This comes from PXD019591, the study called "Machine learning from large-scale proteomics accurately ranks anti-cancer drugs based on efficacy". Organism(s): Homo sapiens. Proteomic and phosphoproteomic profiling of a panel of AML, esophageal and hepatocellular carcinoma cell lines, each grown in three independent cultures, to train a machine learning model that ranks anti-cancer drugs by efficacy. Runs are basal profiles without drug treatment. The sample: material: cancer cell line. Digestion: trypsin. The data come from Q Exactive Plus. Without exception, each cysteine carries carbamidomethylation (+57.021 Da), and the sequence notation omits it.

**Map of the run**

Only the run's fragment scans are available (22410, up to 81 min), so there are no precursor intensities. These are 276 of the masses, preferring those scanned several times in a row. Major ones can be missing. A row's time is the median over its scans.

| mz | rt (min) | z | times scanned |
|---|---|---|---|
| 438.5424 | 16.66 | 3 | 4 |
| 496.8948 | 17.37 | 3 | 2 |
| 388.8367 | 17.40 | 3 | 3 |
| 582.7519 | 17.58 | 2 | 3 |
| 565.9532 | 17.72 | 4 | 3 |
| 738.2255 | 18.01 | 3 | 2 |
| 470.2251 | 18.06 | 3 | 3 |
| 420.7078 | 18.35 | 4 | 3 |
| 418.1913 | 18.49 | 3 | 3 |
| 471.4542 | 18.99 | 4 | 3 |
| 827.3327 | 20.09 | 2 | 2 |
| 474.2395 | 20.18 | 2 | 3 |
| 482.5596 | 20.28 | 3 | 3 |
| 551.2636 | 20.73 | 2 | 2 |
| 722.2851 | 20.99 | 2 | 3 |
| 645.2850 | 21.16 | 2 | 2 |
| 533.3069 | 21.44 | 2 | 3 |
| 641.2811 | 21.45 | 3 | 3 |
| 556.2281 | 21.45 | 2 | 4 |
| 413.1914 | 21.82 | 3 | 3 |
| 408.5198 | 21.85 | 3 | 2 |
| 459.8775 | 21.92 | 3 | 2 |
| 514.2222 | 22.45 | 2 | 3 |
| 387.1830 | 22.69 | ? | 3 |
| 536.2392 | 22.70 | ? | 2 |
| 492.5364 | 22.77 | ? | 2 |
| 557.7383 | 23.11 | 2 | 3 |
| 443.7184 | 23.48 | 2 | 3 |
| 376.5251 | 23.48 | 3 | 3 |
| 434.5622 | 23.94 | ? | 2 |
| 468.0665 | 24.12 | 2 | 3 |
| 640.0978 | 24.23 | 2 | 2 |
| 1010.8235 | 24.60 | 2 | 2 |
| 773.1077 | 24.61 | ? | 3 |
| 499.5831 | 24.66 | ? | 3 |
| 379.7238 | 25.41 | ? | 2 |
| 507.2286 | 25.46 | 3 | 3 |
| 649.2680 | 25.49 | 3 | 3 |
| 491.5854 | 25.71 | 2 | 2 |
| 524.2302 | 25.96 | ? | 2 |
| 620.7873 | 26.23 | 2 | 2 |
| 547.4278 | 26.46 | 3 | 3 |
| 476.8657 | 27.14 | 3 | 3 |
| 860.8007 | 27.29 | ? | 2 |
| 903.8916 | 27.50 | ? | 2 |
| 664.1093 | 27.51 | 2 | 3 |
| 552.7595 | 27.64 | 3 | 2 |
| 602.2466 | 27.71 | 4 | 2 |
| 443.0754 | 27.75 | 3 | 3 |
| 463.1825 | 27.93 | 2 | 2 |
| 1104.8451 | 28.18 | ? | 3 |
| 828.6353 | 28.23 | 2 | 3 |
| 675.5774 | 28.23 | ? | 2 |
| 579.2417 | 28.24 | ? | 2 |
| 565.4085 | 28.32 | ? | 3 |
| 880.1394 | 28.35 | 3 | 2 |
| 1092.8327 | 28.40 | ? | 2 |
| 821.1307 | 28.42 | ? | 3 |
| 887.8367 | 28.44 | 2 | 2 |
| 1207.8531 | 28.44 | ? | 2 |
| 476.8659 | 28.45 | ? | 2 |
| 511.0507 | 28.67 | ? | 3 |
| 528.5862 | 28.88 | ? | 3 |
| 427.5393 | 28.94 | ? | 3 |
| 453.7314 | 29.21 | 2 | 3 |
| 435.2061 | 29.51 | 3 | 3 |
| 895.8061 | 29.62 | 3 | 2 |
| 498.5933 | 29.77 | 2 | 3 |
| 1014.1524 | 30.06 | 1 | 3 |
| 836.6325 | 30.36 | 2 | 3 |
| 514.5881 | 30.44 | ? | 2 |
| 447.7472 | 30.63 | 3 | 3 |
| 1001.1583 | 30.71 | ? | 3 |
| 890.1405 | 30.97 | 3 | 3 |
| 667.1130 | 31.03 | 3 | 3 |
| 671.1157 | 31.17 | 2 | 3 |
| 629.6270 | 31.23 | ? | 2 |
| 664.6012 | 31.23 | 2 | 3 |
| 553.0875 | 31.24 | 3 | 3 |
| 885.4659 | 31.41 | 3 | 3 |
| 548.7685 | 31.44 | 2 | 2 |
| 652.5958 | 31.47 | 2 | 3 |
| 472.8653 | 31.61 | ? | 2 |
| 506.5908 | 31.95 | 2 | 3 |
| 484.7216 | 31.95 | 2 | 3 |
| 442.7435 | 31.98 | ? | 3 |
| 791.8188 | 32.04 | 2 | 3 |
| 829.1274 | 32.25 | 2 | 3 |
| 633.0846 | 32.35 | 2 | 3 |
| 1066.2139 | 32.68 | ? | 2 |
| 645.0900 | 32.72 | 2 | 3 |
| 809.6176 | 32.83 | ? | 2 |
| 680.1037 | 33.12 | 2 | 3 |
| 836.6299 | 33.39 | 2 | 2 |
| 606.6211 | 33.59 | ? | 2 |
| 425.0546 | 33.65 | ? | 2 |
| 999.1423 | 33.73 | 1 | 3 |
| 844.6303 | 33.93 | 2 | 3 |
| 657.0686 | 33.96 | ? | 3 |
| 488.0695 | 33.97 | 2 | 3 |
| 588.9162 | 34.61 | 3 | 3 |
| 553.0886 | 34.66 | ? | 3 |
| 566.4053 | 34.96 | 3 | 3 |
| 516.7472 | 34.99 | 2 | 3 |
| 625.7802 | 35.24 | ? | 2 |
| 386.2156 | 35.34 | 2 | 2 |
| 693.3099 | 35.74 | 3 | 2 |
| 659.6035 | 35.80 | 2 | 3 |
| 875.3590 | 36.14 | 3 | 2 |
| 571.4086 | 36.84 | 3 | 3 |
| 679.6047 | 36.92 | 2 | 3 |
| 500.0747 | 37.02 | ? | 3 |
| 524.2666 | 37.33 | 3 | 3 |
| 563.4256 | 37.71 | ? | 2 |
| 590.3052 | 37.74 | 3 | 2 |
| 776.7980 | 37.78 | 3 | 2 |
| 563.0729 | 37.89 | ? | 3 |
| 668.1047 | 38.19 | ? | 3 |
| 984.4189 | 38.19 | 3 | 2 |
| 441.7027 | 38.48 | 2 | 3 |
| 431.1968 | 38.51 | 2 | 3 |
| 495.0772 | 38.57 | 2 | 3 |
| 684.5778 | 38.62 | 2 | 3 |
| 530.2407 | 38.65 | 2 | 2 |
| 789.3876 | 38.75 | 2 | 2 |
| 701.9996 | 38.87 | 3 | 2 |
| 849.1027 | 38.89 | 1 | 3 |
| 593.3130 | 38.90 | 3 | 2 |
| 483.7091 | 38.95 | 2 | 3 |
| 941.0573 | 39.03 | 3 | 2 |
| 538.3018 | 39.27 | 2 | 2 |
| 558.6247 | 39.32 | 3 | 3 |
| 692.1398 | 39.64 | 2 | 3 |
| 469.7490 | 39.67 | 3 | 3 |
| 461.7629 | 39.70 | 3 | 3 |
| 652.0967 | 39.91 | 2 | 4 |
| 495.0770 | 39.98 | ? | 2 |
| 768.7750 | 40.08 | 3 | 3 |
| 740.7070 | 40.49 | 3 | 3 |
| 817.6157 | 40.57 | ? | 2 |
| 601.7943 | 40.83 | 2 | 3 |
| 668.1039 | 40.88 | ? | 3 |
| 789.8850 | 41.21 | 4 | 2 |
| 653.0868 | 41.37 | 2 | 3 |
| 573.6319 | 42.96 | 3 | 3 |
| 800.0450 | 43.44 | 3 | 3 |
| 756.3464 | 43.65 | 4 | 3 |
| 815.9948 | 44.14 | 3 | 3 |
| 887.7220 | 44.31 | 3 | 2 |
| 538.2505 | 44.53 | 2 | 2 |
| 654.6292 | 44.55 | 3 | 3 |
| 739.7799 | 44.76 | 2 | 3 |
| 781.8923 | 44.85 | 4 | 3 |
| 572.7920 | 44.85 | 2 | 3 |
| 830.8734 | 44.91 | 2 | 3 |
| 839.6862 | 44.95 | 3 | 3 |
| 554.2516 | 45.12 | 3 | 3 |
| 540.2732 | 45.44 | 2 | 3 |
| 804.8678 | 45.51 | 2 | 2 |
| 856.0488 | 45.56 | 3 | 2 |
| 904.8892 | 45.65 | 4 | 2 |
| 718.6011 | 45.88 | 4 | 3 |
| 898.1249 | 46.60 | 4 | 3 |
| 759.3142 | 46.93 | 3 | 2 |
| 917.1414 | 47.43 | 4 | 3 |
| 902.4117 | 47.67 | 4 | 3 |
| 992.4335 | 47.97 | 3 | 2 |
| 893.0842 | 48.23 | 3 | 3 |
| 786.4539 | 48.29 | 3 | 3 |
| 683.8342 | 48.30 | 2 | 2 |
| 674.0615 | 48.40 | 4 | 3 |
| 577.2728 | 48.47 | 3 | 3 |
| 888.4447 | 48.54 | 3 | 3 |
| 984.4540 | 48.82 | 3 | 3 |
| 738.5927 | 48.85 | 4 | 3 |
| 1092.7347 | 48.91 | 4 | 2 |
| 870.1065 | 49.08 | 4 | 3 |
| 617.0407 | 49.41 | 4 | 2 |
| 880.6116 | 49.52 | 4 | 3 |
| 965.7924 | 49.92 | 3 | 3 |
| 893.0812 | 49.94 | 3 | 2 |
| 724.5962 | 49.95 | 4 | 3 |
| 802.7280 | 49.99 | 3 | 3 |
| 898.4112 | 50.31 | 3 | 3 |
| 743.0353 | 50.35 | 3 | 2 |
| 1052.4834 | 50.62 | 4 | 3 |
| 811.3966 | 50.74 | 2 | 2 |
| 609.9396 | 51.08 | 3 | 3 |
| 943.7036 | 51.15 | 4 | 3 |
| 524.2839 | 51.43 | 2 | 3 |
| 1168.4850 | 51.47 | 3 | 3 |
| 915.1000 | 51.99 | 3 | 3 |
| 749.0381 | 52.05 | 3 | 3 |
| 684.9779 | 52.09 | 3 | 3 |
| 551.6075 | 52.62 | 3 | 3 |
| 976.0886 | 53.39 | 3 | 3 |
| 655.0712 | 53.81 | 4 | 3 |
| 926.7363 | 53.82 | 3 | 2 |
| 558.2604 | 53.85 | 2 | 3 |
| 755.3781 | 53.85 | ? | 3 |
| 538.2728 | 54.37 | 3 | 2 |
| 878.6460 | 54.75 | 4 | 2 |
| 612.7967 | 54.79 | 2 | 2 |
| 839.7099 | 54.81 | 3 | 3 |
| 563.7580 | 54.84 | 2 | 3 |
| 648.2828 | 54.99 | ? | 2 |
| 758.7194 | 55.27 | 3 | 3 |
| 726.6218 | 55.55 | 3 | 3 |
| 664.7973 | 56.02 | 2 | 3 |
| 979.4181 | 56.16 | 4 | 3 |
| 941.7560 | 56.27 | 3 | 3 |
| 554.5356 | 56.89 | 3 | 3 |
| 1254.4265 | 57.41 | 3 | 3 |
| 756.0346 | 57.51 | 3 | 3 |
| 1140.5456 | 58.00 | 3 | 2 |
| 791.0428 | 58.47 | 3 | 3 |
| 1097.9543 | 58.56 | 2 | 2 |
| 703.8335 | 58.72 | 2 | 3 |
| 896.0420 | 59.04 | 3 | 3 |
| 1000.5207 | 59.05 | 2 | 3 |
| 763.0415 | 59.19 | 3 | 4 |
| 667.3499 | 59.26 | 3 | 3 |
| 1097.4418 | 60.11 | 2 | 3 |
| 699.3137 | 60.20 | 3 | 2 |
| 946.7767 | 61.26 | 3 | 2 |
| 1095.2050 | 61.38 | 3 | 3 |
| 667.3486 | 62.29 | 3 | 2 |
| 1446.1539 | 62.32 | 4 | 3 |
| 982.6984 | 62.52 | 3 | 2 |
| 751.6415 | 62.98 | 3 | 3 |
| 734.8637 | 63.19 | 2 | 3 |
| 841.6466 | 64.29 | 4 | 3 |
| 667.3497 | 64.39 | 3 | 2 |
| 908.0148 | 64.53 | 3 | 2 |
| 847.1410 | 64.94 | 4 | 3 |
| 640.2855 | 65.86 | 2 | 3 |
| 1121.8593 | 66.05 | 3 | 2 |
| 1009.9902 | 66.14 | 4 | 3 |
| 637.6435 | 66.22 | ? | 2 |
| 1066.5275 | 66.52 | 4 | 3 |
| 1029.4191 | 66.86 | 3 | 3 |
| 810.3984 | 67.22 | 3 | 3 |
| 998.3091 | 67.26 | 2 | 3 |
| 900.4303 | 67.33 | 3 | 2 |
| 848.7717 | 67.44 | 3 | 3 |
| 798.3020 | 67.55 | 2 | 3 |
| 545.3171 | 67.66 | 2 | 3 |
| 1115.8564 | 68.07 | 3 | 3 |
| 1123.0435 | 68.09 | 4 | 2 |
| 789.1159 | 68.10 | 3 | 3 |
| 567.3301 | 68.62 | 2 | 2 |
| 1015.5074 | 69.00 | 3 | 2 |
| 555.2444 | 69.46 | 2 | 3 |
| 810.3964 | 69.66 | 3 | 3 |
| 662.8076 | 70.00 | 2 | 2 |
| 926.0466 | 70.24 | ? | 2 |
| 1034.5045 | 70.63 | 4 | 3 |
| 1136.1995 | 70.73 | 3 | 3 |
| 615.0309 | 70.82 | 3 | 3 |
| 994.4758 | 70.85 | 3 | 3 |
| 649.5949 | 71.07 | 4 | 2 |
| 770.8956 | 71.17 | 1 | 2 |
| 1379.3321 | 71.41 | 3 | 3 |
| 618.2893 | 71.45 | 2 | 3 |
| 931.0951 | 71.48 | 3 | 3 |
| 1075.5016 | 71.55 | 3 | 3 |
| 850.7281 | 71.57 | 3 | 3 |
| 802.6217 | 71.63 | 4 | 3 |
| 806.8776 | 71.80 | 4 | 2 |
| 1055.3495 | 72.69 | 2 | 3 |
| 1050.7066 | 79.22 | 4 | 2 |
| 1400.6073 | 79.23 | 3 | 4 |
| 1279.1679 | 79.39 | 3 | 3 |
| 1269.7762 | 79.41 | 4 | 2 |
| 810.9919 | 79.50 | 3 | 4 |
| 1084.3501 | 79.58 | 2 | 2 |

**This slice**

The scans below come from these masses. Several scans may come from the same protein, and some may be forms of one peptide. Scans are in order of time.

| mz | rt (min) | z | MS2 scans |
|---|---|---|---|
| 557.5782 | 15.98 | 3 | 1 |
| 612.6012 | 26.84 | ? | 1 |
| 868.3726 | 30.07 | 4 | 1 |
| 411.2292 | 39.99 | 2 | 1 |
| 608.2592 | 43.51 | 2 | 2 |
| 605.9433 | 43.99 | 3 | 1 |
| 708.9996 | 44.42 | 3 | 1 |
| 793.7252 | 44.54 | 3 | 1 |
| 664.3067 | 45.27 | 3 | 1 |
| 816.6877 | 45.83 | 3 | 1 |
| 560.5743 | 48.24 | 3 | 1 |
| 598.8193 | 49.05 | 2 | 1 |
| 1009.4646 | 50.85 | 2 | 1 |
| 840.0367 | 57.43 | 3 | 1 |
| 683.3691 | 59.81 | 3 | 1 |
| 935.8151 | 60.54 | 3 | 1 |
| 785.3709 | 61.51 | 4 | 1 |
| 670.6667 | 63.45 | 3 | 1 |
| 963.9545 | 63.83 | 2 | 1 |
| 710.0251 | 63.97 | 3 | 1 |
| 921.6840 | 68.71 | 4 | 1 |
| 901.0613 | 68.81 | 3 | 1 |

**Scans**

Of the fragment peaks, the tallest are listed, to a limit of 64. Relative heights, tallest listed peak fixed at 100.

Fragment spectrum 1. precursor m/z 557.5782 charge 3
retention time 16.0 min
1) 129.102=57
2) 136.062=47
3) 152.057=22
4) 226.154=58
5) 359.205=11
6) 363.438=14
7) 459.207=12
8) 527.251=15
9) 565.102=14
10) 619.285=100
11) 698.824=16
Peak labels: 129.102 [y1-H2O], 226.154 [b2], 619.285 [y5]
Suggested sequence: KPS[Phospho]GSGDQSKPNCTK
Posterior probability: 0.25
Other possibilities: KPSGSGDQS[Phospho]KPNCTK, 0.20; KPSGS[Phospho]GDQSKPNCTK, 0.15
The fragments leave the site open.
Source protein: DnaJ homolog subfamily B member 14 (DNAJB14, Q8TBM8), if the peptide is right

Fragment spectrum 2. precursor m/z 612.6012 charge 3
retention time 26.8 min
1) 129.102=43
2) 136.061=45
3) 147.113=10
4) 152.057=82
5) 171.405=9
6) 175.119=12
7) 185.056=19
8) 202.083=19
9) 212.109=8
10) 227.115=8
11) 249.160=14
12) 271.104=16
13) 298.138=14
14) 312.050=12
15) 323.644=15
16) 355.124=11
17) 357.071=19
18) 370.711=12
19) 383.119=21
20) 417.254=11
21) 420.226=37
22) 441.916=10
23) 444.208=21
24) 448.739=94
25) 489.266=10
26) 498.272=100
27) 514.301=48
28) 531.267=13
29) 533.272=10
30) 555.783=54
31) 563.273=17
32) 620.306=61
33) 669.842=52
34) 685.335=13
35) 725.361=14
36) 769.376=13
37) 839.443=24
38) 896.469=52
Peak labels: 129.102 [y1-H2O], 147.113 [y1], 185.056 [b2-NH3], 202.083 [b2], 271.104 [b3-H3PO4], 417.254 [y3], 420.226 [y7²⁺], 448.739 [y8²⁺], 489.266 [y9-H2O²⁺], 498.272 [y9²⁺], 555.783 [y10²⁺], 620.306 [y11²⁺], 669.842 [y12²⁺], 725.361 [y6-NH3], 839.443 [y7], 896.469 [y8]
Suggested sequence: SNS[Phospho]EVEDVGPTSHNRK
Posterior probability: 0.98
Source protein: Probable ATP-dependent RNA helicase DDX10 (DDX10, Q13206)

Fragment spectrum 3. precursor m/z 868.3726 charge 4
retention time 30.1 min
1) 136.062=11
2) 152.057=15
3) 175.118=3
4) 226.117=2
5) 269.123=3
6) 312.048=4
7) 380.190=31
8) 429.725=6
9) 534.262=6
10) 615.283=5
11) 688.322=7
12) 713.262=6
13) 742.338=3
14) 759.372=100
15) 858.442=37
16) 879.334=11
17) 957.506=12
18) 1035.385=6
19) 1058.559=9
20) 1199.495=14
Peak labels: 175.118 [y1], 226.117 [int. PQ], 269.123 [int. GPN], 380.190 [y7²⁺], 429.725 [y8²⁺], 534.262 [y5], 615.283 [b6-H3PO4], 713.262 [b6], 759.372 [y7], 858.442 [y8], 879.334 [b8-H3PO4], 957.506 [y9], 1035.385 [b19²⁺], 1058.559 [y10]
Suggested sequence: SSSQRS[Phospho]PS[Phospho]PGPNHTSNSSNASNATVVPQNSSAR
Posterior probability: 0.35
Other possibilities: S[Phospho]SSQRSPS[Phospho]PGPNHTSNSSNASNATVVPQNSSAR, 0.10; SS[Phospho]SQRSPS[Phospho]PGPNHTSNSSNASNATVVPQNSSAR, 0.10; SSS[Phospho]QRSPS[Phospho]PGPNHTSNSSNASNATVVPQNSSAR, 0.10
The fragments leave the site open.
Source protein: WW domain-containing adapter protein with coiled-coil (WAC, Q9BTA9), if the peptide is right

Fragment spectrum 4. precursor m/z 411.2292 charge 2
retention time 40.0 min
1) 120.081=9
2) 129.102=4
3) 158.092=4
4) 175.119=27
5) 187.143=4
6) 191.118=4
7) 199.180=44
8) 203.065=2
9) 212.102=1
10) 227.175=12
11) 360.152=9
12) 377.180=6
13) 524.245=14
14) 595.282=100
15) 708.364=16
Peak labels: 120.081 [F immonium], 158.092 [y1-NH3], 175.119 [y1], 199.180 [a2], 203.065 [int. SD], 227.175 [b2], 360.152 [y3-NH3], 377.180 [y3], 524.245 [y4], 595.282 [y5], 708.364 [y6]
Suggested sequence: IIAFSDR
Posterior probability: 0.95
Source protein: Peroxiredoxin-1 (PRDX1, Q06830)

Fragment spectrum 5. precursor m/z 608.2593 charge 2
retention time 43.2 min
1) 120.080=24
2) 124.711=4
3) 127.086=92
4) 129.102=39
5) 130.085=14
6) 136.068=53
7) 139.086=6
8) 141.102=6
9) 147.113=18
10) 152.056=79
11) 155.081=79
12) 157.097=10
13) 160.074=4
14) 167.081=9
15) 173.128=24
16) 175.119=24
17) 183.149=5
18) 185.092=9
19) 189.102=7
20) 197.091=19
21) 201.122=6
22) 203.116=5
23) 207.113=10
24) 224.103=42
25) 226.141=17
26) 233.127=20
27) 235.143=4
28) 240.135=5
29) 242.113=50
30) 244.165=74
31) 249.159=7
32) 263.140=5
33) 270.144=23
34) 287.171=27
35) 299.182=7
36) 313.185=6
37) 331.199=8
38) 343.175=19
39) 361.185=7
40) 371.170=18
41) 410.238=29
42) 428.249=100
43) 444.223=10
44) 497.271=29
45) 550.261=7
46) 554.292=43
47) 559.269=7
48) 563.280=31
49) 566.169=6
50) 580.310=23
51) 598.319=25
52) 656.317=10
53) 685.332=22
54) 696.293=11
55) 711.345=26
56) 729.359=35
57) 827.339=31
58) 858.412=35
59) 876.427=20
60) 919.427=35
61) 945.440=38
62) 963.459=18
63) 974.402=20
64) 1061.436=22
Peak labels: 120.080 [F immonium], 127.086 [a2], 129.102 [y1-H2O], 130.085 [y1-NH3], 147.113 [y1], 155.081 [b2], 157.097 [int. PS-CO], 167.081 [int. PS-H2O], 185.092 [int. PS], 224.103 [b3-H2O], 242.113 [b3], 244.165 [y2], 313.185 [y3-H2O], 331.199 [y3], 371.170 [b4-H2O], 410.238 [y4-H2O], 428.249 [y4], 497.271 [y5-H3PO4], 559.269 [parent-H3PO4²⁺], 598.319 [y6-H3PO4], 696.293 [y6], 729.359 [y7-H3PO4], 827.339 [y7], 876.427 [y8-H3PO4], 963.459 [y9-H3PO4], 974.402 [y8], 1061.436 [y9]
Suggested sequence: GPSFMTS[Phospho]PSPK
Posterior probability: 0.95
Source protein: Claspin (CLSPN, Q9HAW4)

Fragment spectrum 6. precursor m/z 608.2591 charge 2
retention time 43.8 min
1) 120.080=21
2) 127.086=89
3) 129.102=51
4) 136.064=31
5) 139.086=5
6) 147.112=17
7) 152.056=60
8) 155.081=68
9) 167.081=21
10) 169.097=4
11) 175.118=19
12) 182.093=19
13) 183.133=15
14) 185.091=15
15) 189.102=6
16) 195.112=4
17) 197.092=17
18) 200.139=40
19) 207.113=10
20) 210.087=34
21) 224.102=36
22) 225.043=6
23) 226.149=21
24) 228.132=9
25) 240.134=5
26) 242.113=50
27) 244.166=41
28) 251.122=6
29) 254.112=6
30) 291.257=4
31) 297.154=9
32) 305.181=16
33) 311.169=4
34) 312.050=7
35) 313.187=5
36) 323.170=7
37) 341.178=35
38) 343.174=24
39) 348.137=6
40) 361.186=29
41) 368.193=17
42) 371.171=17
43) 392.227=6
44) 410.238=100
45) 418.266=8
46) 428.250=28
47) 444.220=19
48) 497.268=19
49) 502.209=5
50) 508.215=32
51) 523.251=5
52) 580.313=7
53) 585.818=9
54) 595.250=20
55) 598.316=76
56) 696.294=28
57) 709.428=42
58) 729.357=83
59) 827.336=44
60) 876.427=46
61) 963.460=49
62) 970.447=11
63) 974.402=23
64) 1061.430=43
Same precursor as scan 5. A modification may sit on another residue here, which would move the fragments between the two sites. Recurring here: that scan's b2, b3, y1, y2, y6, y7, y8 and y9.
Peak labels: 120.080 [F immonium], 127.086 [a2], 129.102 [y1-H2O], 147.112 [y1], 155.081 [b2], 167.081 [int. PS-H2O], 185.091 [int. PS], 224.102 [b3-H2O], 242.113 [b3], 244.166 [y2], 313.187 [y3-H3PO4], 371.171 [b4-H2O], 410.238 [y4-H3PO4], 497.268 [y5-H3PO4], 502.209 [b5-H2O], 508.215 [y4], 595.250 [y5], 598.316 [y6-H3PO4], 696.294 [y6], 729.357 [y7-H3PO4], 827.336 [y7], 876.427 [y8-H3PO4], 963.460 [y9-H3PO4], 974.402 [y8], 1061.430 [y9]
Suggested sequence: GPSFMTSPS[Phospho]PK
Posterior probability: 0.95
Source protein: Claspin (CLSPN, Q9HAW4)

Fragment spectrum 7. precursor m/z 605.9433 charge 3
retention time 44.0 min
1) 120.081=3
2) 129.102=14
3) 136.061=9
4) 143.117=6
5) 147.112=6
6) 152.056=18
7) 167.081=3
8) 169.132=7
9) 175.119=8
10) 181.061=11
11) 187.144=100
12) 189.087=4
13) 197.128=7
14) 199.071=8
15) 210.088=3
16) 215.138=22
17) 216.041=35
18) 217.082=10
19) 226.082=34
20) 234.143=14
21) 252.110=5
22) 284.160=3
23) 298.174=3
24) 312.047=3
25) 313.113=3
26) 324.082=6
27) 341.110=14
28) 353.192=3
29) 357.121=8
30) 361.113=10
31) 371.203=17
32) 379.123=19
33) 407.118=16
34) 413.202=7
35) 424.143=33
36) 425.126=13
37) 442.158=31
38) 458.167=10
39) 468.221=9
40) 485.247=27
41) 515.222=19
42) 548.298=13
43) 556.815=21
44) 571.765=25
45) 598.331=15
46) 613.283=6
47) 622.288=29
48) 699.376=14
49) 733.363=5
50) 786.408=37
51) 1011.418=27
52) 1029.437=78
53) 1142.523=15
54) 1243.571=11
Peak labels: 129.102 [y1-H2O], 147.112 [y1], 187.144 [int. TI-CO], 189.087 [int. ST], 197.128 [int. TI-H2O], 199.071 [int. DT-H2O], 215.138 [int. TI], 216.041 [Y(ph) immonium], 217.082 [int. DT], 226.082 [b2-H2O], 234.143 [y2], 252.110 [int. NH], 341.110 [b3-H2O], 353.192 [y3-H2O], 357.121 [int. IY[Phospho]], 371.203 [y3], 442.158 [b4-H2O], 458.167 [int. TIY[Phospho]], 468.221 [y4-NH3], 485.247 [y4], 515.222 [y8²⁺], 571.765 [y9²⁺], 598.331 [y5], 613.283 [y10-H2O²⁺], 622.288 [y10²⁺], 699.376 [y6], 786.408 [y7], 1011.418 [y8-H2O], 1029.437 [y8], 1142.523 [y9], 1243.571 [y10]
Suggested sequence: ENDTITIY[Phospho]STINHSK
Posterior probability: 0.99
Source protein: SLAM family member 6 (SLAMF6, Q96DU3)

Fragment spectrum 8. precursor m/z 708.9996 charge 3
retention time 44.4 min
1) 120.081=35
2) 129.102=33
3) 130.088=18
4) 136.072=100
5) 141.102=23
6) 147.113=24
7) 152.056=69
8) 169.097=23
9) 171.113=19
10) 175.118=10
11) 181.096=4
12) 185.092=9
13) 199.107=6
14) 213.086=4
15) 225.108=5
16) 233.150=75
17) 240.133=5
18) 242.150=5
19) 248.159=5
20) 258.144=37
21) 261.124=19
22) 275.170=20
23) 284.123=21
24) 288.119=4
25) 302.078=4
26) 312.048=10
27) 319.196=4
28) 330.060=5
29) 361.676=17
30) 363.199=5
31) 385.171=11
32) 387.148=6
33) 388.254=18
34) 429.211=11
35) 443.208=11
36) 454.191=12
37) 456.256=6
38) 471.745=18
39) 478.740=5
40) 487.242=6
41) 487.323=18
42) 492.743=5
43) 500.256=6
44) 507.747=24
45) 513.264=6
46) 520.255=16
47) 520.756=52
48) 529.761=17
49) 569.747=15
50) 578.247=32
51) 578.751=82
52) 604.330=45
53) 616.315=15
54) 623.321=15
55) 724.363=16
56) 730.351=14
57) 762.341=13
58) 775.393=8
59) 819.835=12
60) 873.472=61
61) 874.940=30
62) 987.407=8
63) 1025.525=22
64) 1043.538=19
Peak labels: 129.102 [y1-H2O], 130.088 [y1-NH3], 147.113 [y1], 258.144 [y2-NH3], 261.124 [b2], 275.170 [y2], 288.119 [int. TEG], 385.171 [int. PTEG], 387.148 [int. PSSD], 388.254 [y3], 443.208 [b8²⁺], 471.745 [y9-H3PO4²⁺], 487.323 [y4], 492.743 [b9²⁺], 819.835 [b15²⁺], 873.472 [y8], 1043.538 [y10-H3PO4]
Suggested sequence: YPTEGISHVTS[Phospho]PSSDVIQK
Posterior probability: 0.95
Source protein: Centrosomal protein of 85 kDa (CEP85, Q6P2H3)

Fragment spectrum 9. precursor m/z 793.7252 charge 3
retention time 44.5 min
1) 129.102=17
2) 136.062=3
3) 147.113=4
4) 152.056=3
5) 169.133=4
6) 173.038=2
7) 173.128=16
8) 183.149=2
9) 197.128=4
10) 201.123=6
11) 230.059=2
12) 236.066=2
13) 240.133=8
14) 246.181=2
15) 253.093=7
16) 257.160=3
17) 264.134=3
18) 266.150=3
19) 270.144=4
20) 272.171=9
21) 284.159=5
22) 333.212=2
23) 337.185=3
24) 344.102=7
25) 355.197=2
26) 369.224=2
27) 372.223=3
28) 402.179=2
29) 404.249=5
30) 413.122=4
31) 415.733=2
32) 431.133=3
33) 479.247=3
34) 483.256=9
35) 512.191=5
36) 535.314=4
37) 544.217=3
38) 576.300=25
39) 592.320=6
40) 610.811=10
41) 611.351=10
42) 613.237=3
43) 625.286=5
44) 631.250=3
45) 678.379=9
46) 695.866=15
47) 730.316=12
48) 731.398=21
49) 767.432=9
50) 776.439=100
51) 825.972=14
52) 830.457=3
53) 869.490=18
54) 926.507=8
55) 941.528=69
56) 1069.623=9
Peak labels: 129.102 [y1-H2O], 147.113 [y1], 169.133 [int. VP-CO], 173.128 [a2], 197.128 [int. VP], 201.123 [b2], 246.181 [y2], 257.160 [int. QK], 266.150 [int. SVP-H2O], 270.144 [b3-H3PO4], 284.159 [int. SVP], 333.212 [y3], 355.197 [int. PVSA], 404.249 [y4], 483.256 [int. PVSAQ], 535.314 [y10²⁺], 544.217 [b5-H3PO4], 611.351 [int. PVSAQK], 631.250 [b6-H3PO4], 678.379 [y13²⁺], 730.316 [b7-H3PO4], 731.398 [y7], 767.432 [y15-H2O²⁺], 776.439 [y15²⁺], 825.972 [y16²⁺], 869.490 [y17²⁺], 926.507 [y18²⁺], 941.528 [y9], 1069.623 [y10]
Suggested sequence: SLS[Phospho]CNSVPVSAQKPLPTEASVK
Posterior probability: 0.90
Other possibilities: S[Phospho]LSCNSVPVSAQKPLPTEASVK, 0.05
The fragments leave the site open.
Source protein: Histidine decarboxylase (HDC, P19113)

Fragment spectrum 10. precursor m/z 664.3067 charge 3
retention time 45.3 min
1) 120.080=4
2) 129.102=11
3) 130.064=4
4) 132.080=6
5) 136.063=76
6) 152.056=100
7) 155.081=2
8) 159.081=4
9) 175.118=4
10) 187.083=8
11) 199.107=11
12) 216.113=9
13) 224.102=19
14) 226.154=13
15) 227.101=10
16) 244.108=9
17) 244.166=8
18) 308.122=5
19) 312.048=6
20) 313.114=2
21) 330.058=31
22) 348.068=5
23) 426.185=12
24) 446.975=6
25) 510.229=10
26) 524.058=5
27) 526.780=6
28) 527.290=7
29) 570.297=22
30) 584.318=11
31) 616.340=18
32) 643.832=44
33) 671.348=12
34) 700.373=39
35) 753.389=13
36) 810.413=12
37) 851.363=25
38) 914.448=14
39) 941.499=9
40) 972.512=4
Peak labels: 120.080 [F immonium], 129.102 [y1-H2O], 216.113 [a2], 226.154 [y2-H2O], 244.108 [b2], 244.166 [y2], 426.185 [y7²⁺], 753.389 [y7-H3PO4], 851.363 [y7], 914.448 [b9]
Suggested sequence: GWSGPKPGFPEPTNNT[Phospho]PK
Posterior probability: 0.50
Other possibilities: GWSGPKPGFPEPT[Phospho]NNTPK, 0.10
The fragments leave the site open.
Source protein: Double-stranded RNA-binding protein Staufen homolog 2 (STAU2, Q9NUL3), if the peptide is right

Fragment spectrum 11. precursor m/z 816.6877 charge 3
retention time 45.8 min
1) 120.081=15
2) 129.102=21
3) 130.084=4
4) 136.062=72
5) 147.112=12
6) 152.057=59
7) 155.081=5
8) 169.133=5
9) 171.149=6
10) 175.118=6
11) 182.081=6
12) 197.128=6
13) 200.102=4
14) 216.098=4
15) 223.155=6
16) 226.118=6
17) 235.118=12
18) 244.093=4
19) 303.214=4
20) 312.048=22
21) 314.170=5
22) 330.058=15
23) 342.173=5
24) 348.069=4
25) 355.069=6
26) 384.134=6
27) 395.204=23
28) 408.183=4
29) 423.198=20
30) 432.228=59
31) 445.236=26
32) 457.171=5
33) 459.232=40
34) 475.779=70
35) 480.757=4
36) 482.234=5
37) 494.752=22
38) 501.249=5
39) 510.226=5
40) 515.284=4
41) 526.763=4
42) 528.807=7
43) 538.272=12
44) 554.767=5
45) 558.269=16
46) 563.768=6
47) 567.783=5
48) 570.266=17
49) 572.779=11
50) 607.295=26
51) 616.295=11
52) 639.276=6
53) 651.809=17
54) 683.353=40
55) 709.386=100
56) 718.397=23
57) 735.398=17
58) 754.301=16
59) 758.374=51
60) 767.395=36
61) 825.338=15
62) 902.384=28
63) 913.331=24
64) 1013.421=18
Peak labels: 120.081 [F immonium], 129.102 [y1-H2O], 130.084 [y1-NH3], 147.112 [y1], 342.173 [b6²⁺], 395.204 [a4], 408.183 [y8-H3PO4²⁺], 423.198 [b4], 432.228 [y4], 457.171 [y8²⁺], 459.232 [b8²⁺], 494.752 [b9²⁺], 501.249 [y5-H3PO4], 538.272 [b10²⁺], 558.269 [y6-H3PO4], 570.266 [b5], 572.779 [b11-H2O²⁺], 616.295 [b12-H2O²⁺], 651.809 [b13-H2O²⁺], 683.353 [b6], 902.384 [y9-H3PO4], 913.331 [y8], 1013.421 [y19²⁺]
Suggested sequence: DGLHFLPHASSSAQSPCGS[Phospho]PGMK
Posterior probability: 0.98
Source protein: Girdin (CCDC88A, Q3V6T2)

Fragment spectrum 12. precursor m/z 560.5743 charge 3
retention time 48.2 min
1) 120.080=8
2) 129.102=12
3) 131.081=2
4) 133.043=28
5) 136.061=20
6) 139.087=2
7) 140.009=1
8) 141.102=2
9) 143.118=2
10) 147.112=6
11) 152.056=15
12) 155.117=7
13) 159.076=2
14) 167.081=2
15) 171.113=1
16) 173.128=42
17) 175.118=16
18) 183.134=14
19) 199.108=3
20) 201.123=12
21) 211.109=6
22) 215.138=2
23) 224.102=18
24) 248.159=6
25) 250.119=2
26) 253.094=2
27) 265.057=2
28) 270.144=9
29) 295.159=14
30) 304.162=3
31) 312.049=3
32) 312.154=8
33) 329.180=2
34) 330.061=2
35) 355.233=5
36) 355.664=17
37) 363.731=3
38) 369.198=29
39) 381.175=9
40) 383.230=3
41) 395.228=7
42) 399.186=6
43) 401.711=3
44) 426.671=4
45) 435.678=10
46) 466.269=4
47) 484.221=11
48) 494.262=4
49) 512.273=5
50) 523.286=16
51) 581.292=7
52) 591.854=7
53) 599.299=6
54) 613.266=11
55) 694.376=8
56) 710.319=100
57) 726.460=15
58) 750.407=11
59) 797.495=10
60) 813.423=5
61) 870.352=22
Peak labels: 133.043 [C(cam) immonium], 173.128 [a2], 175.118 [y1], 201.123 [b2], 270.144 [b3-H3PO4], 355.664 [y6²⁺], 369.198 [y3], 383.230 [b4-H3PO4], 426.671 [y7-H2O²⁺], 435.678 [y7²⁺], 484.221 [y4], 512.273 [b5-H3PO4], 599.299 [b6-H3PO4], 613.266 [y5], 710.319 [y6], 870.352 [y7]
Suggested sequence: SLS[Phospho]IESLCPEDGHR
Posterior probability: 0.85
Other possibilities: SLSIES[Phospho]LCPEDGHR, 0.10; S[Phospho]LSIESLCPEDGHR, 0.05
The fragments leave the site open.
Source protein: StAR-related lipid transfer protein 8 (STARD8, Q92502)

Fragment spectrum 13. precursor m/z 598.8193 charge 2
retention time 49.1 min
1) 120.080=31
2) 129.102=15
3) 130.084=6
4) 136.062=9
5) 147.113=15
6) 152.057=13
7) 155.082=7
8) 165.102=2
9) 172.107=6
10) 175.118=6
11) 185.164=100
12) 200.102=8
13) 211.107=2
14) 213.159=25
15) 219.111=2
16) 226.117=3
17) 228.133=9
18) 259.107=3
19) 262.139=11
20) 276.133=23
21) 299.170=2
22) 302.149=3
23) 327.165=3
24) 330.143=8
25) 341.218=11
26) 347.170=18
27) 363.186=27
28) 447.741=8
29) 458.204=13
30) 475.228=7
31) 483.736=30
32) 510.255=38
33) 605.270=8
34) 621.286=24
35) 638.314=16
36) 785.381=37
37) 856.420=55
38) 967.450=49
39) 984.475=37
Peak labels: 120.080 [F immonium], 129.102 [y1-H2O], 130.084 [y1-NH3], 147.113 [y1], 172.107 [int. QA-CO], 185.164 [a2], 200.102 [int. QA], 213.159 [b2], 219.111 [int. AF], 228.133 [int. VQ], 262.139 [y2], 276.133 [int. FQ], 299.170 [int. VQA], 341.218 [b3], 347.170 [int. QAF], 363.186 [y3], 475.228 [int. QAFQ], 483.736 [y8-H2O²⁺], 510.255 [y4], 621.286 [y5-NH3], 638.314 [y5], 785.381 [y6], 856.420 [y7], 967.450 [y8-NH3], 984.475 [y8]
Suggested sequence: LVQAFQFTDK
Posterior probability: 0.99
Source protein: Peroxiredoxin-1 (PRDX1, Q06830)

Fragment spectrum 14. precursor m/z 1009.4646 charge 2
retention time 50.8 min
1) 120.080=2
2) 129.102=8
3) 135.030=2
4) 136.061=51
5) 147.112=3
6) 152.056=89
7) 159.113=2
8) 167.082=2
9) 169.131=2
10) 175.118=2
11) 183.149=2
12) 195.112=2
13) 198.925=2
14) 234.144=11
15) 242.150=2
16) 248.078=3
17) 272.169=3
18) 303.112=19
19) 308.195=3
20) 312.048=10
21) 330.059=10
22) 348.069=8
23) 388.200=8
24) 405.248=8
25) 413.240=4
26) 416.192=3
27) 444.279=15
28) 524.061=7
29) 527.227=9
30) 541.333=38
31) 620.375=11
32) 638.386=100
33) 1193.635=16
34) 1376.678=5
Peak labels: 129.102 [y1-H2O], 147.112 [y1], 195.112 [int. PP], 234.144 [y2], 242.150 [int. LQ], 303.112 [b3], 308.195 [int. PPL], 388.200 [a4], 405.248 [int. PPPL], 416.192 [b4], 444.279 [y4], 527.227 [b5-NH3], 541.333 [y5], 620.375 [y6-H2O], 638.386 [y6], 1193.635 [y11]
Suggested sequence: MGNLQNS[Phospho]PVNMNPPPLSK
Posterior probability: 0.99
Source protein: Nuclear receptor coactivator 2 (NCOA2, Q15596)

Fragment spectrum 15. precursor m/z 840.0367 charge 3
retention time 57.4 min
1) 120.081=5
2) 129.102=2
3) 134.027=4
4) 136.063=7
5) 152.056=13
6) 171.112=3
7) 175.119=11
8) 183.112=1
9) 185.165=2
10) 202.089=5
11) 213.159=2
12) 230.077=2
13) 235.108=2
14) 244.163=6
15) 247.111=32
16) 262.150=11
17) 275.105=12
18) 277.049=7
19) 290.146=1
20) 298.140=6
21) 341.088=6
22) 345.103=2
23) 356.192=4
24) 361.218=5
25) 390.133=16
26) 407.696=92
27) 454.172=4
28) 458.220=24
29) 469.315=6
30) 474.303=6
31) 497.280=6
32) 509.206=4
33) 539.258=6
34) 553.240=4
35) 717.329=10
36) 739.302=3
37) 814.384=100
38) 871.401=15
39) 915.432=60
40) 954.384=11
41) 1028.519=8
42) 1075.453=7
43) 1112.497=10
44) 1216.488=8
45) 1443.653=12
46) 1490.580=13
Peak labels: none
Suggested sequence: not identified

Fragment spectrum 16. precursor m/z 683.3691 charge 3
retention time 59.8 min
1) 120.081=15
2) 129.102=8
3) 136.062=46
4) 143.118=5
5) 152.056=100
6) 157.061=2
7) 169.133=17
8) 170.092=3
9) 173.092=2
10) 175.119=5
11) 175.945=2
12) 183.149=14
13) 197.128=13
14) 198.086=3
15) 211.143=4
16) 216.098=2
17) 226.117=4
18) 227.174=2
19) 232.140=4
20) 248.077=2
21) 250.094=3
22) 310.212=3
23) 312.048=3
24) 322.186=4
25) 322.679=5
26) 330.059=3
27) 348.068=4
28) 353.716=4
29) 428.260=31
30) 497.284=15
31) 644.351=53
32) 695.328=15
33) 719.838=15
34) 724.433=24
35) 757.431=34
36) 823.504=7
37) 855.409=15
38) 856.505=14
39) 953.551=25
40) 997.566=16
Peak labels: 120.081 [F immonium], 169.133 [int. PV-CO], 175.119 [y1], 183.149 [int. LP-CO], 197.128 [int. PV], 198.086 [int. GSA-H2O], 211.143 [int. LP], 216.098 [int. GSA], 232.140 [y2], 310.212 [int. PVL], 322.679 [y6-H3PO4²⁺], 353.716 [b8-H2O²⁺], 428.260 [y4], 497.284 [y5-H3PO4], 644.351 [y6-H3PO4], 724.433 [b8], 757.431 [y7-H3PO4], 823.504 [b9], 855.409 [y7], 856.505 [y8-H3PO4], 953.551 [y9-H3PO4], 997.566 [b11]
Suggested sequence: KGLPLGSAVSSPVLFS[Phospho]PVGR
Posterior probability: 0.99
Source protein: Nuclear pore complex protein Nup133 (NUP133, Q8WUM0)

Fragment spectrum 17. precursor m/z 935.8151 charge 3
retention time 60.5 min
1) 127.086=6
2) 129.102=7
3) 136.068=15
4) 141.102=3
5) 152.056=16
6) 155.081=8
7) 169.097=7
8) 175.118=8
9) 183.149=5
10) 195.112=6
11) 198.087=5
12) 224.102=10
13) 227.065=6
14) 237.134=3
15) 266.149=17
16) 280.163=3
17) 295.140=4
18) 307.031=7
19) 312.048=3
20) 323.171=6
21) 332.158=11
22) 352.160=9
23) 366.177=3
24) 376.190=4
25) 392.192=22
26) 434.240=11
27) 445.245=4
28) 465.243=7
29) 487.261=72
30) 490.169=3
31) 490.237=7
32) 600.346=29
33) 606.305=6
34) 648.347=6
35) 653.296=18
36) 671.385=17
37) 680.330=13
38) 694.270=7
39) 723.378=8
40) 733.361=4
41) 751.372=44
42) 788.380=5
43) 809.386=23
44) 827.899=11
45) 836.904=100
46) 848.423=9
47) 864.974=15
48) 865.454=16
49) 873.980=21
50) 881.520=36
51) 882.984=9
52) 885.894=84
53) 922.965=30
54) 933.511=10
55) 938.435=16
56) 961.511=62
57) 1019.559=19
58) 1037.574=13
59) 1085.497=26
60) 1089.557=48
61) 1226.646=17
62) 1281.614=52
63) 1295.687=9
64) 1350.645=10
Peak labels: 175.118 [y1], 237.134 [b2], 266.149 [int. PPA], 332.158 [b6-NH3²⁺], 366.177 [b3], 376.190 [b7²⁺], 434.240 [int. PPAPA], 445.245 [int. PAYL], 465.243 [b4], 487.261 [y4], 600.346 [y5], 671.385 [y6], 680.330 [b6], 723.378 [a7], 733.361 [b7-H2O], 751.372 [b7], 848.423 [b8], 873.980 [y17-H3PO4²⁺], 881.520 [y8], 922.965 [y17²⁺], 933.511 [a9], 961.511 [b9], 1037.574 [y10-H3PO4], 1226.646 [b12]
Suggested sequence: HVEVSQAPLPPAPAYLSS[Phospho]PLALPSQR
Posterior probability: 0.50
Other possibilities: HVEVSQAPLPPAPAYLS[Phospho]SPLALPSQR, 0.50
The fragments leave the site open.
Source protein: NF-kappa-B essential modulator (IKBKG, Q9Y6K9)

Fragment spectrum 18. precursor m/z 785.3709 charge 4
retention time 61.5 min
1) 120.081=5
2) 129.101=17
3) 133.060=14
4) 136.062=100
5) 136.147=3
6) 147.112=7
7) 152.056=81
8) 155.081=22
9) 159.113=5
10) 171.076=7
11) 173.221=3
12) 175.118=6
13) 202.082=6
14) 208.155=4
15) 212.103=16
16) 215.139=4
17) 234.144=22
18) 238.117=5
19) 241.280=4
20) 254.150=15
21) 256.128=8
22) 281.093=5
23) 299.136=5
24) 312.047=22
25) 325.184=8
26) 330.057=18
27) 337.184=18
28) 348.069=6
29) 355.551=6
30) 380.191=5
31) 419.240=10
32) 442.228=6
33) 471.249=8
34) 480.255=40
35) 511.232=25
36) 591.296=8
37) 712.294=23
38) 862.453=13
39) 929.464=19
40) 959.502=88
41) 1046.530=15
Peak labels: 129.101 [y1-H2O], 147.112 [y1], 202.082 [b2], 234.144 [y2], 238.117 [int. PGT-H2O], 254.150 [int. PGV], 256.128 [int. PGT], 299.136 [b3], 325.184 [int. LPN], 442.228 [int. PGVTS], 471.249 [y9-H2O²⁺], 480.255 [y9²⁺], 591.296 [y5], 712.294 [b7-H3PO4], 862.453 [y8], 959.502 [y9], 1046.530 [y10]
Suggested sequence: NSPMAQT[Phospho]PPCHLPNIPGVTSPGTLIEDSK
Posterior probability: 0.80
Source protein: Eukaryotic translation initiation factor 4E-binding protein 2 (EIF4EBP2, Q13542), if the peptide is right

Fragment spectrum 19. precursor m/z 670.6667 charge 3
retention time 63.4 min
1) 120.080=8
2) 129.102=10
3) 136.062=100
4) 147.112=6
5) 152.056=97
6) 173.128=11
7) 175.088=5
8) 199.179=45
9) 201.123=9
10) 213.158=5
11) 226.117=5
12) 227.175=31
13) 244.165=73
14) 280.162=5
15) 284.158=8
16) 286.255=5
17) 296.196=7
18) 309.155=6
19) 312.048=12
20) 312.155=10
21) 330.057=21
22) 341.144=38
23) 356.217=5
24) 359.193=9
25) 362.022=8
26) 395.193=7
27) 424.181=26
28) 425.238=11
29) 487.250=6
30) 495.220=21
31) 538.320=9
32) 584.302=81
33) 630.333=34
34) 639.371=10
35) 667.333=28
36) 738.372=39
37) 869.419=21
Peak labels: 129.102 [y1-H2O], 147.112 [y1], 173.128 [int. SI-CO], 199.179 [a2], 201.123 [int. SI], 226.117 [int. PQ], 227.175 [b2], 244.165 [y2], 341.144 [int. PQD], 356.217 [b3], 359.193 [y3], 425.238 [b4-H2O], 487.250 [y4], 538.320 [b5-H2O], 584.302 [y5], 639.371 [b6-H2O], 667.333 [y6-H3PO4], 738.372 [y7-H3PO4], 869.419 [y8-H3PO4]
Suggested sequence: ILESITVSSLMAT[Phospho]PQDPK
Posterior probability: 0.99
Source protein: Inner centromere protein (INCENP, Q9NQS7)

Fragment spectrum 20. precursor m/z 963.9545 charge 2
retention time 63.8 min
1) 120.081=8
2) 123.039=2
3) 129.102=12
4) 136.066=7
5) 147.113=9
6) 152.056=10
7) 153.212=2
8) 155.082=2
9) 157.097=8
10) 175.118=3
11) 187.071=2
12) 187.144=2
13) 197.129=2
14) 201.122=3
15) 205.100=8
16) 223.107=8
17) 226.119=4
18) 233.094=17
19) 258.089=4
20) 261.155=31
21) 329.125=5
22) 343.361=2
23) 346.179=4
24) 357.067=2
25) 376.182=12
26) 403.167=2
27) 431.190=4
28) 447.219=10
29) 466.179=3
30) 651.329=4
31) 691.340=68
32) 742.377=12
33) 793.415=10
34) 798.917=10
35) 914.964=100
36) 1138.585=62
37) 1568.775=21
Peak labels: 120.081 [F immonium], 129.102 [y1-H2O], 147.113 [y1], 187.071 [int. AD], 205.100 [a2], 233.094 [b2], 261.155 [y3], 346.179 [b3], 376.182 [y4], 431.190 [int. DPFA], 447.219 [y5], 651.329 [y12²⁺], 691.340 [y7], 742.377 [y14-H3PO4²⁺], 798.917 [y15-H3PO4²⁺], 914.964 [parent-H3PO4²⁺], 1138.585 [b10-H3PO4], 1568.775 [b14-H3PO4]
Suggested sequence: TMIIS[Phospho]PERLDPFADGGK
Posterior probability: 0.99
Source protein: Splicing factor 3B subunit 1 (SF3B1, O75533)

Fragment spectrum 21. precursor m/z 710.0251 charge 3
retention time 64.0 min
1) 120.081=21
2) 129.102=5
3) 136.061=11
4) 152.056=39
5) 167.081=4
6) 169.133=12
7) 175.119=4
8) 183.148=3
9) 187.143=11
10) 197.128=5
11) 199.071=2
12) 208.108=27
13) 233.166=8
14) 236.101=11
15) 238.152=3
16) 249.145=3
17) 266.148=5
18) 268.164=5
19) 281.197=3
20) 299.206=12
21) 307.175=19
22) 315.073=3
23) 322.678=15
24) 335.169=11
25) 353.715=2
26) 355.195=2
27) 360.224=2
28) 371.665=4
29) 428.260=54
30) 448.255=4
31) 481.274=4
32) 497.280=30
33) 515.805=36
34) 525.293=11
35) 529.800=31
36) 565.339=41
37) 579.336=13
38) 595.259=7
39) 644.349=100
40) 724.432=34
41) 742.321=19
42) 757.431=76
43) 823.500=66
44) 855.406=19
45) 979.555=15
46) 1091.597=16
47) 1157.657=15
Compared with scan 16, the neutral mass is about 79.97 Da heavier. The peaks in common include scan 16's b8, b9, y1, y4 and y7.
Peak labels: 120.081 [F immonium], 169.133 [int. PV-CO], 175.119 [y1], 197.128 [int. PV], 249.145 [y5-H3PO4²⁺], 268.164 [int. GLP], 281.197 [b3-H2O], 299.206 [b3], 315.073 [int. FS[Phospho]], 322.678 [y6-H3PO4²⁺], 353.715 [b8-H2O²⁺], 355.195 [int. PLGS], 360.224 [int. VLF], 371.665 [y6²⁺], 428.260 [y4], 497.280 [y5-H3PO4], 595.259 [y5], 644.349 [y6-H3PO4], 724.432 [b8], 742.321 [y6], 757.431 [y7-H3PO4], 823.500 [b9], 855.406 [y7], 979.555 [b11-H3PO4]
Suggested sequence: KGLPLGSAVSS[Phospho]PVLFS[Phospho]PVGR
Posterior probability: 0.55
Other possibilities: KGLPLGSAVS[Phospho]SPVLFS[Phospho]PVGR, 0.35
The fragments leave the site open.
Source protein: Nuclear pore complex protein Nup133 (NUP133, Q8WUM0)

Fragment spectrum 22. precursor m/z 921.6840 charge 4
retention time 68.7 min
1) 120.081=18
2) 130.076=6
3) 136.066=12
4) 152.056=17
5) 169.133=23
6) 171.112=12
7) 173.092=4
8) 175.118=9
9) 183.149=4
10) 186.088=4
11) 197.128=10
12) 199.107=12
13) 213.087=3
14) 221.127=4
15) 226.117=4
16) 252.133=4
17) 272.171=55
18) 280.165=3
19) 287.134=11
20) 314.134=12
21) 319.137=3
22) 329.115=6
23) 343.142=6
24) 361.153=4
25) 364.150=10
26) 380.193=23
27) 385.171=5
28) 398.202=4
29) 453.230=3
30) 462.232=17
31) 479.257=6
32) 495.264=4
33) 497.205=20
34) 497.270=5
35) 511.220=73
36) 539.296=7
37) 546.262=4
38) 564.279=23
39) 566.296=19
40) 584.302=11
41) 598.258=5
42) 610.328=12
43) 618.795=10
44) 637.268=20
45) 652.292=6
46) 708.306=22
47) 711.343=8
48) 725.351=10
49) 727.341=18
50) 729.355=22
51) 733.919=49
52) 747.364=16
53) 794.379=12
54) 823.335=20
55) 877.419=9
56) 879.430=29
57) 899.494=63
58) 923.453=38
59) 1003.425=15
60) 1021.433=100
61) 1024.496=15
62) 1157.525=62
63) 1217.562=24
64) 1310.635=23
Peak labels: 120.081 [F immonium], 169.133 [int. PV-CO], 171.112 [int. TP-CO], 173.092 [int. AT], 175.118 [y1], 186.088 [b3], 197.128 [int. PV], 199.107 [int. TP], 213.087 [int. DP], 226.117 [int. PQ], 252.133 [int. PGP], 272.171 [y2], 287.134 [b4], 314.134 [int. PTD], 319.137 [y5²⁺], 364.150 [int. TFD], 380.193 [int. PGPQ], 385.171 [int. PTDA], 462.232 [y9-H3PO4²⁺], 479.257 [b6-H2O], 497.270 [b6], 511.220 [y9²⁺], 539.296 [y5-H3PO4], 564.279 [int. PSPGPQ], 566.296 [b7-H2O], 584.302 [b7], 610.328 [y6-H3PO4], 637.268 [y5], 708.306 [y6], 725.351 [y7-H3PO4], 729.355 [b8-H2O], 747.364 [b8], 823.335 [y7], 923.453 [y9-H3PO4], 1003.425 [y9-H2O], 1021.433 [y9], 1217.562 [y11], 1310.635 [b14]
Suggested sequence: GGATPLSYPSPGPQPPGPSWTATFDPVPTDAPTS[Phospho]PR
Posterior probability: 0.80
Other possibilities: GGATPLSYPSPGPQPPGPSWTATFDPVPTDAPT[Phospho]SPR, 0.05
The fragments leave the site open.
Source protein: Serine/threonine-protein phosphatase 6 regulatory subunit 1 (PPP6R1, Q9UPN7)

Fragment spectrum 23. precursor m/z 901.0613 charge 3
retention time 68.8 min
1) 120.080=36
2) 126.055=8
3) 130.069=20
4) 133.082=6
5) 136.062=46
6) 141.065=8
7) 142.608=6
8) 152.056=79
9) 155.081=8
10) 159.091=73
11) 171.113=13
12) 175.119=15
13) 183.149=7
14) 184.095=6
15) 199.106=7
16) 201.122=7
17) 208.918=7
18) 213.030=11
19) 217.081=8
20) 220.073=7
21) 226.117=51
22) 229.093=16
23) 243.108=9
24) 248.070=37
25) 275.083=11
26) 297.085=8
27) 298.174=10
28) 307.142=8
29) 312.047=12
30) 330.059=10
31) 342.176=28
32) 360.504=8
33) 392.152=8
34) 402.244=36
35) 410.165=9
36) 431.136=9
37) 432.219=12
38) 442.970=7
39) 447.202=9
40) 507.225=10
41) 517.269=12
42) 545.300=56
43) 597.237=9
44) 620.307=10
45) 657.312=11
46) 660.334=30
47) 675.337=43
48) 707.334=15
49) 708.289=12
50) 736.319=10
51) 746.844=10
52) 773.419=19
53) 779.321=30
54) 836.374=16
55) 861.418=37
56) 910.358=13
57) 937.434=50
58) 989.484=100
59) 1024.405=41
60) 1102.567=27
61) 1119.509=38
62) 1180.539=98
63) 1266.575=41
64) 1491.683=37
Peak labels: 120.080 [F immonium], 159.091 [W immonium], 175.119 [y1], 229.093 [b2], 402.244 [y3], 517.269 [y4], 597.237 [b11-NH3²⁺], 675.337 [y6], 708.289 [b7], 779.321 [b8], 861.418 [y7], 910.358 [b9], 1024.405 [b10], 1119.509 [y9], 1266.575 [y10], 1491.683 [y12]
Suggested sequence: [Carbamyl]-ANHGPGMAMNWPQFEEWSADLNR
Posterior probability: 0.65
Source protein: Protein kinase C and casein kinase substrate in neurons protein 2 (PACSIN2, Q9UNF0), if the peptide is right

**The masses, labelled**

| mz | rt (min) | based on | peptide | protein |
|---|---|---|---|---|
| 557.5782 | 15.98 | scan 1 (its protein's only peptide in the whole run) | KPS[Phospho]GSGDQSKPNCTK (only a guess) | DNAJB14, if the peptide is right (rests on one peptide) |
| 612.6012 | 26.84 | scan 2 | SNS[Phospho]EVEDVGPTSHNRK | DDX10 |
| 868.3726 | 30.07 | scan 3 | SSSQRS[Phospho]PS[Phospho]PGPNHTSNSSNASNATVVPQNSSAR (only a guess) | WAC, if the peptide is right |
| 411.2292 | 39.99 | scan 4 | IIAFSDR | PRDX1 |
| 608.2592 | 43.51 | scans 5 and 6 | GPSFMTS[Phospho]PSPK | CLSPN |
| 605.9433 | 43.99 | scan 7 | ENDTITIY[Phospho]STINHSK | SLAMF6 |
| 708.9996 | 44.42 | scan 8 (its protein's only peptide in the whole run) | YPTEGISHVTS[Phospho]PSSDVIQK | CEP85 (rests on one peptide) |
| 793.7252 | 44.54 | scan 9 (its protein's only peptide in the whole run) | SLS[Phospho]CNSVPVSAQKPLPTEASVK (site uncertain) | HDC (rests on one peptide) |
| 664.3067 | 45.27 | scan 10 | GWSGPKPGFPEPTNNT[Phospho]PK (uncertain) | STAU2, if the peptide is right |
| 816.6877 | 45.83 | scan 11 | DGLHFLPHASSSAQSPCGS[Phospho]PGMK | CCDC88A |
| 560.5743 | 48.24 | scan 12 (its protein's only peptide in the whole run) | SLS[Phospho]IESLCPEDGHR (site uncertain) | STARD8 (rests on one peptide) |
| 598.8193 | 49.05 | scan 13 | LVQAFQFTDK | PRDX1 |
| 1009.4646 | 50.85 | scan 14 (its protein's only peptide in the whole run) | MGNLQNS[Phospho]PVNMNPPPLSK | NCOA2 (rests on one peptide) |
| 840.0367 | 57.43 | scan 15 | not assigned | - |
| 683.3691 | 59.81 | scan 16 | KGLPLGSAVSSPVLFS[Phospho]PVGR | NUP133 |
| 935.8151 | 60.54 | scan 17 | HVEVSQAPLPPAPAYLSS[Phospho]PLALPSQR (site uncertain) | IKBKG |
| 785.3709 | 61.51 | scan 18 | NSPMAQT[Phospho]PPCHLPNIPGVTSPGTLIEDSK (uncertain) | EIF4EBP2, if the peptide is right |
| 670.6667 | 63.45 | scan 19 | ILESITVSSLMAT[Phospho]PQDPK | INCENP |
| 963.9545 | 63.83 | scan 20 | TMIIS[Phospho]PERLDPFADGGK | SF3B1 |
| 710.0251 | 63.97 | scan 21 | KGLPLGSAVSS[Phospho]PVLFS[Phospho]PVGR (site uncertain) | NUP133 |
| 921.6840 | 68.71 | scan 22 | GGATPLSYPSPGPQPPGPSWTATFDPVPTDAPTS[Phospho]PR (site uncertain) | PPP6R1 |
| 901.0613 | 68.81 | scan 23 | [Carbamyl]-ANHGPGMAMNWPQFEEWSADLNR (uncertain) | PACSIN2, if the peptide is right |

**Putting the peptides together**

- Scans 4 and 13: 2 peptides of Peroxiredoxin-1 (PRDX1, Q06830). These scans cover residues 56-62 and 159-168 of its 199 residues.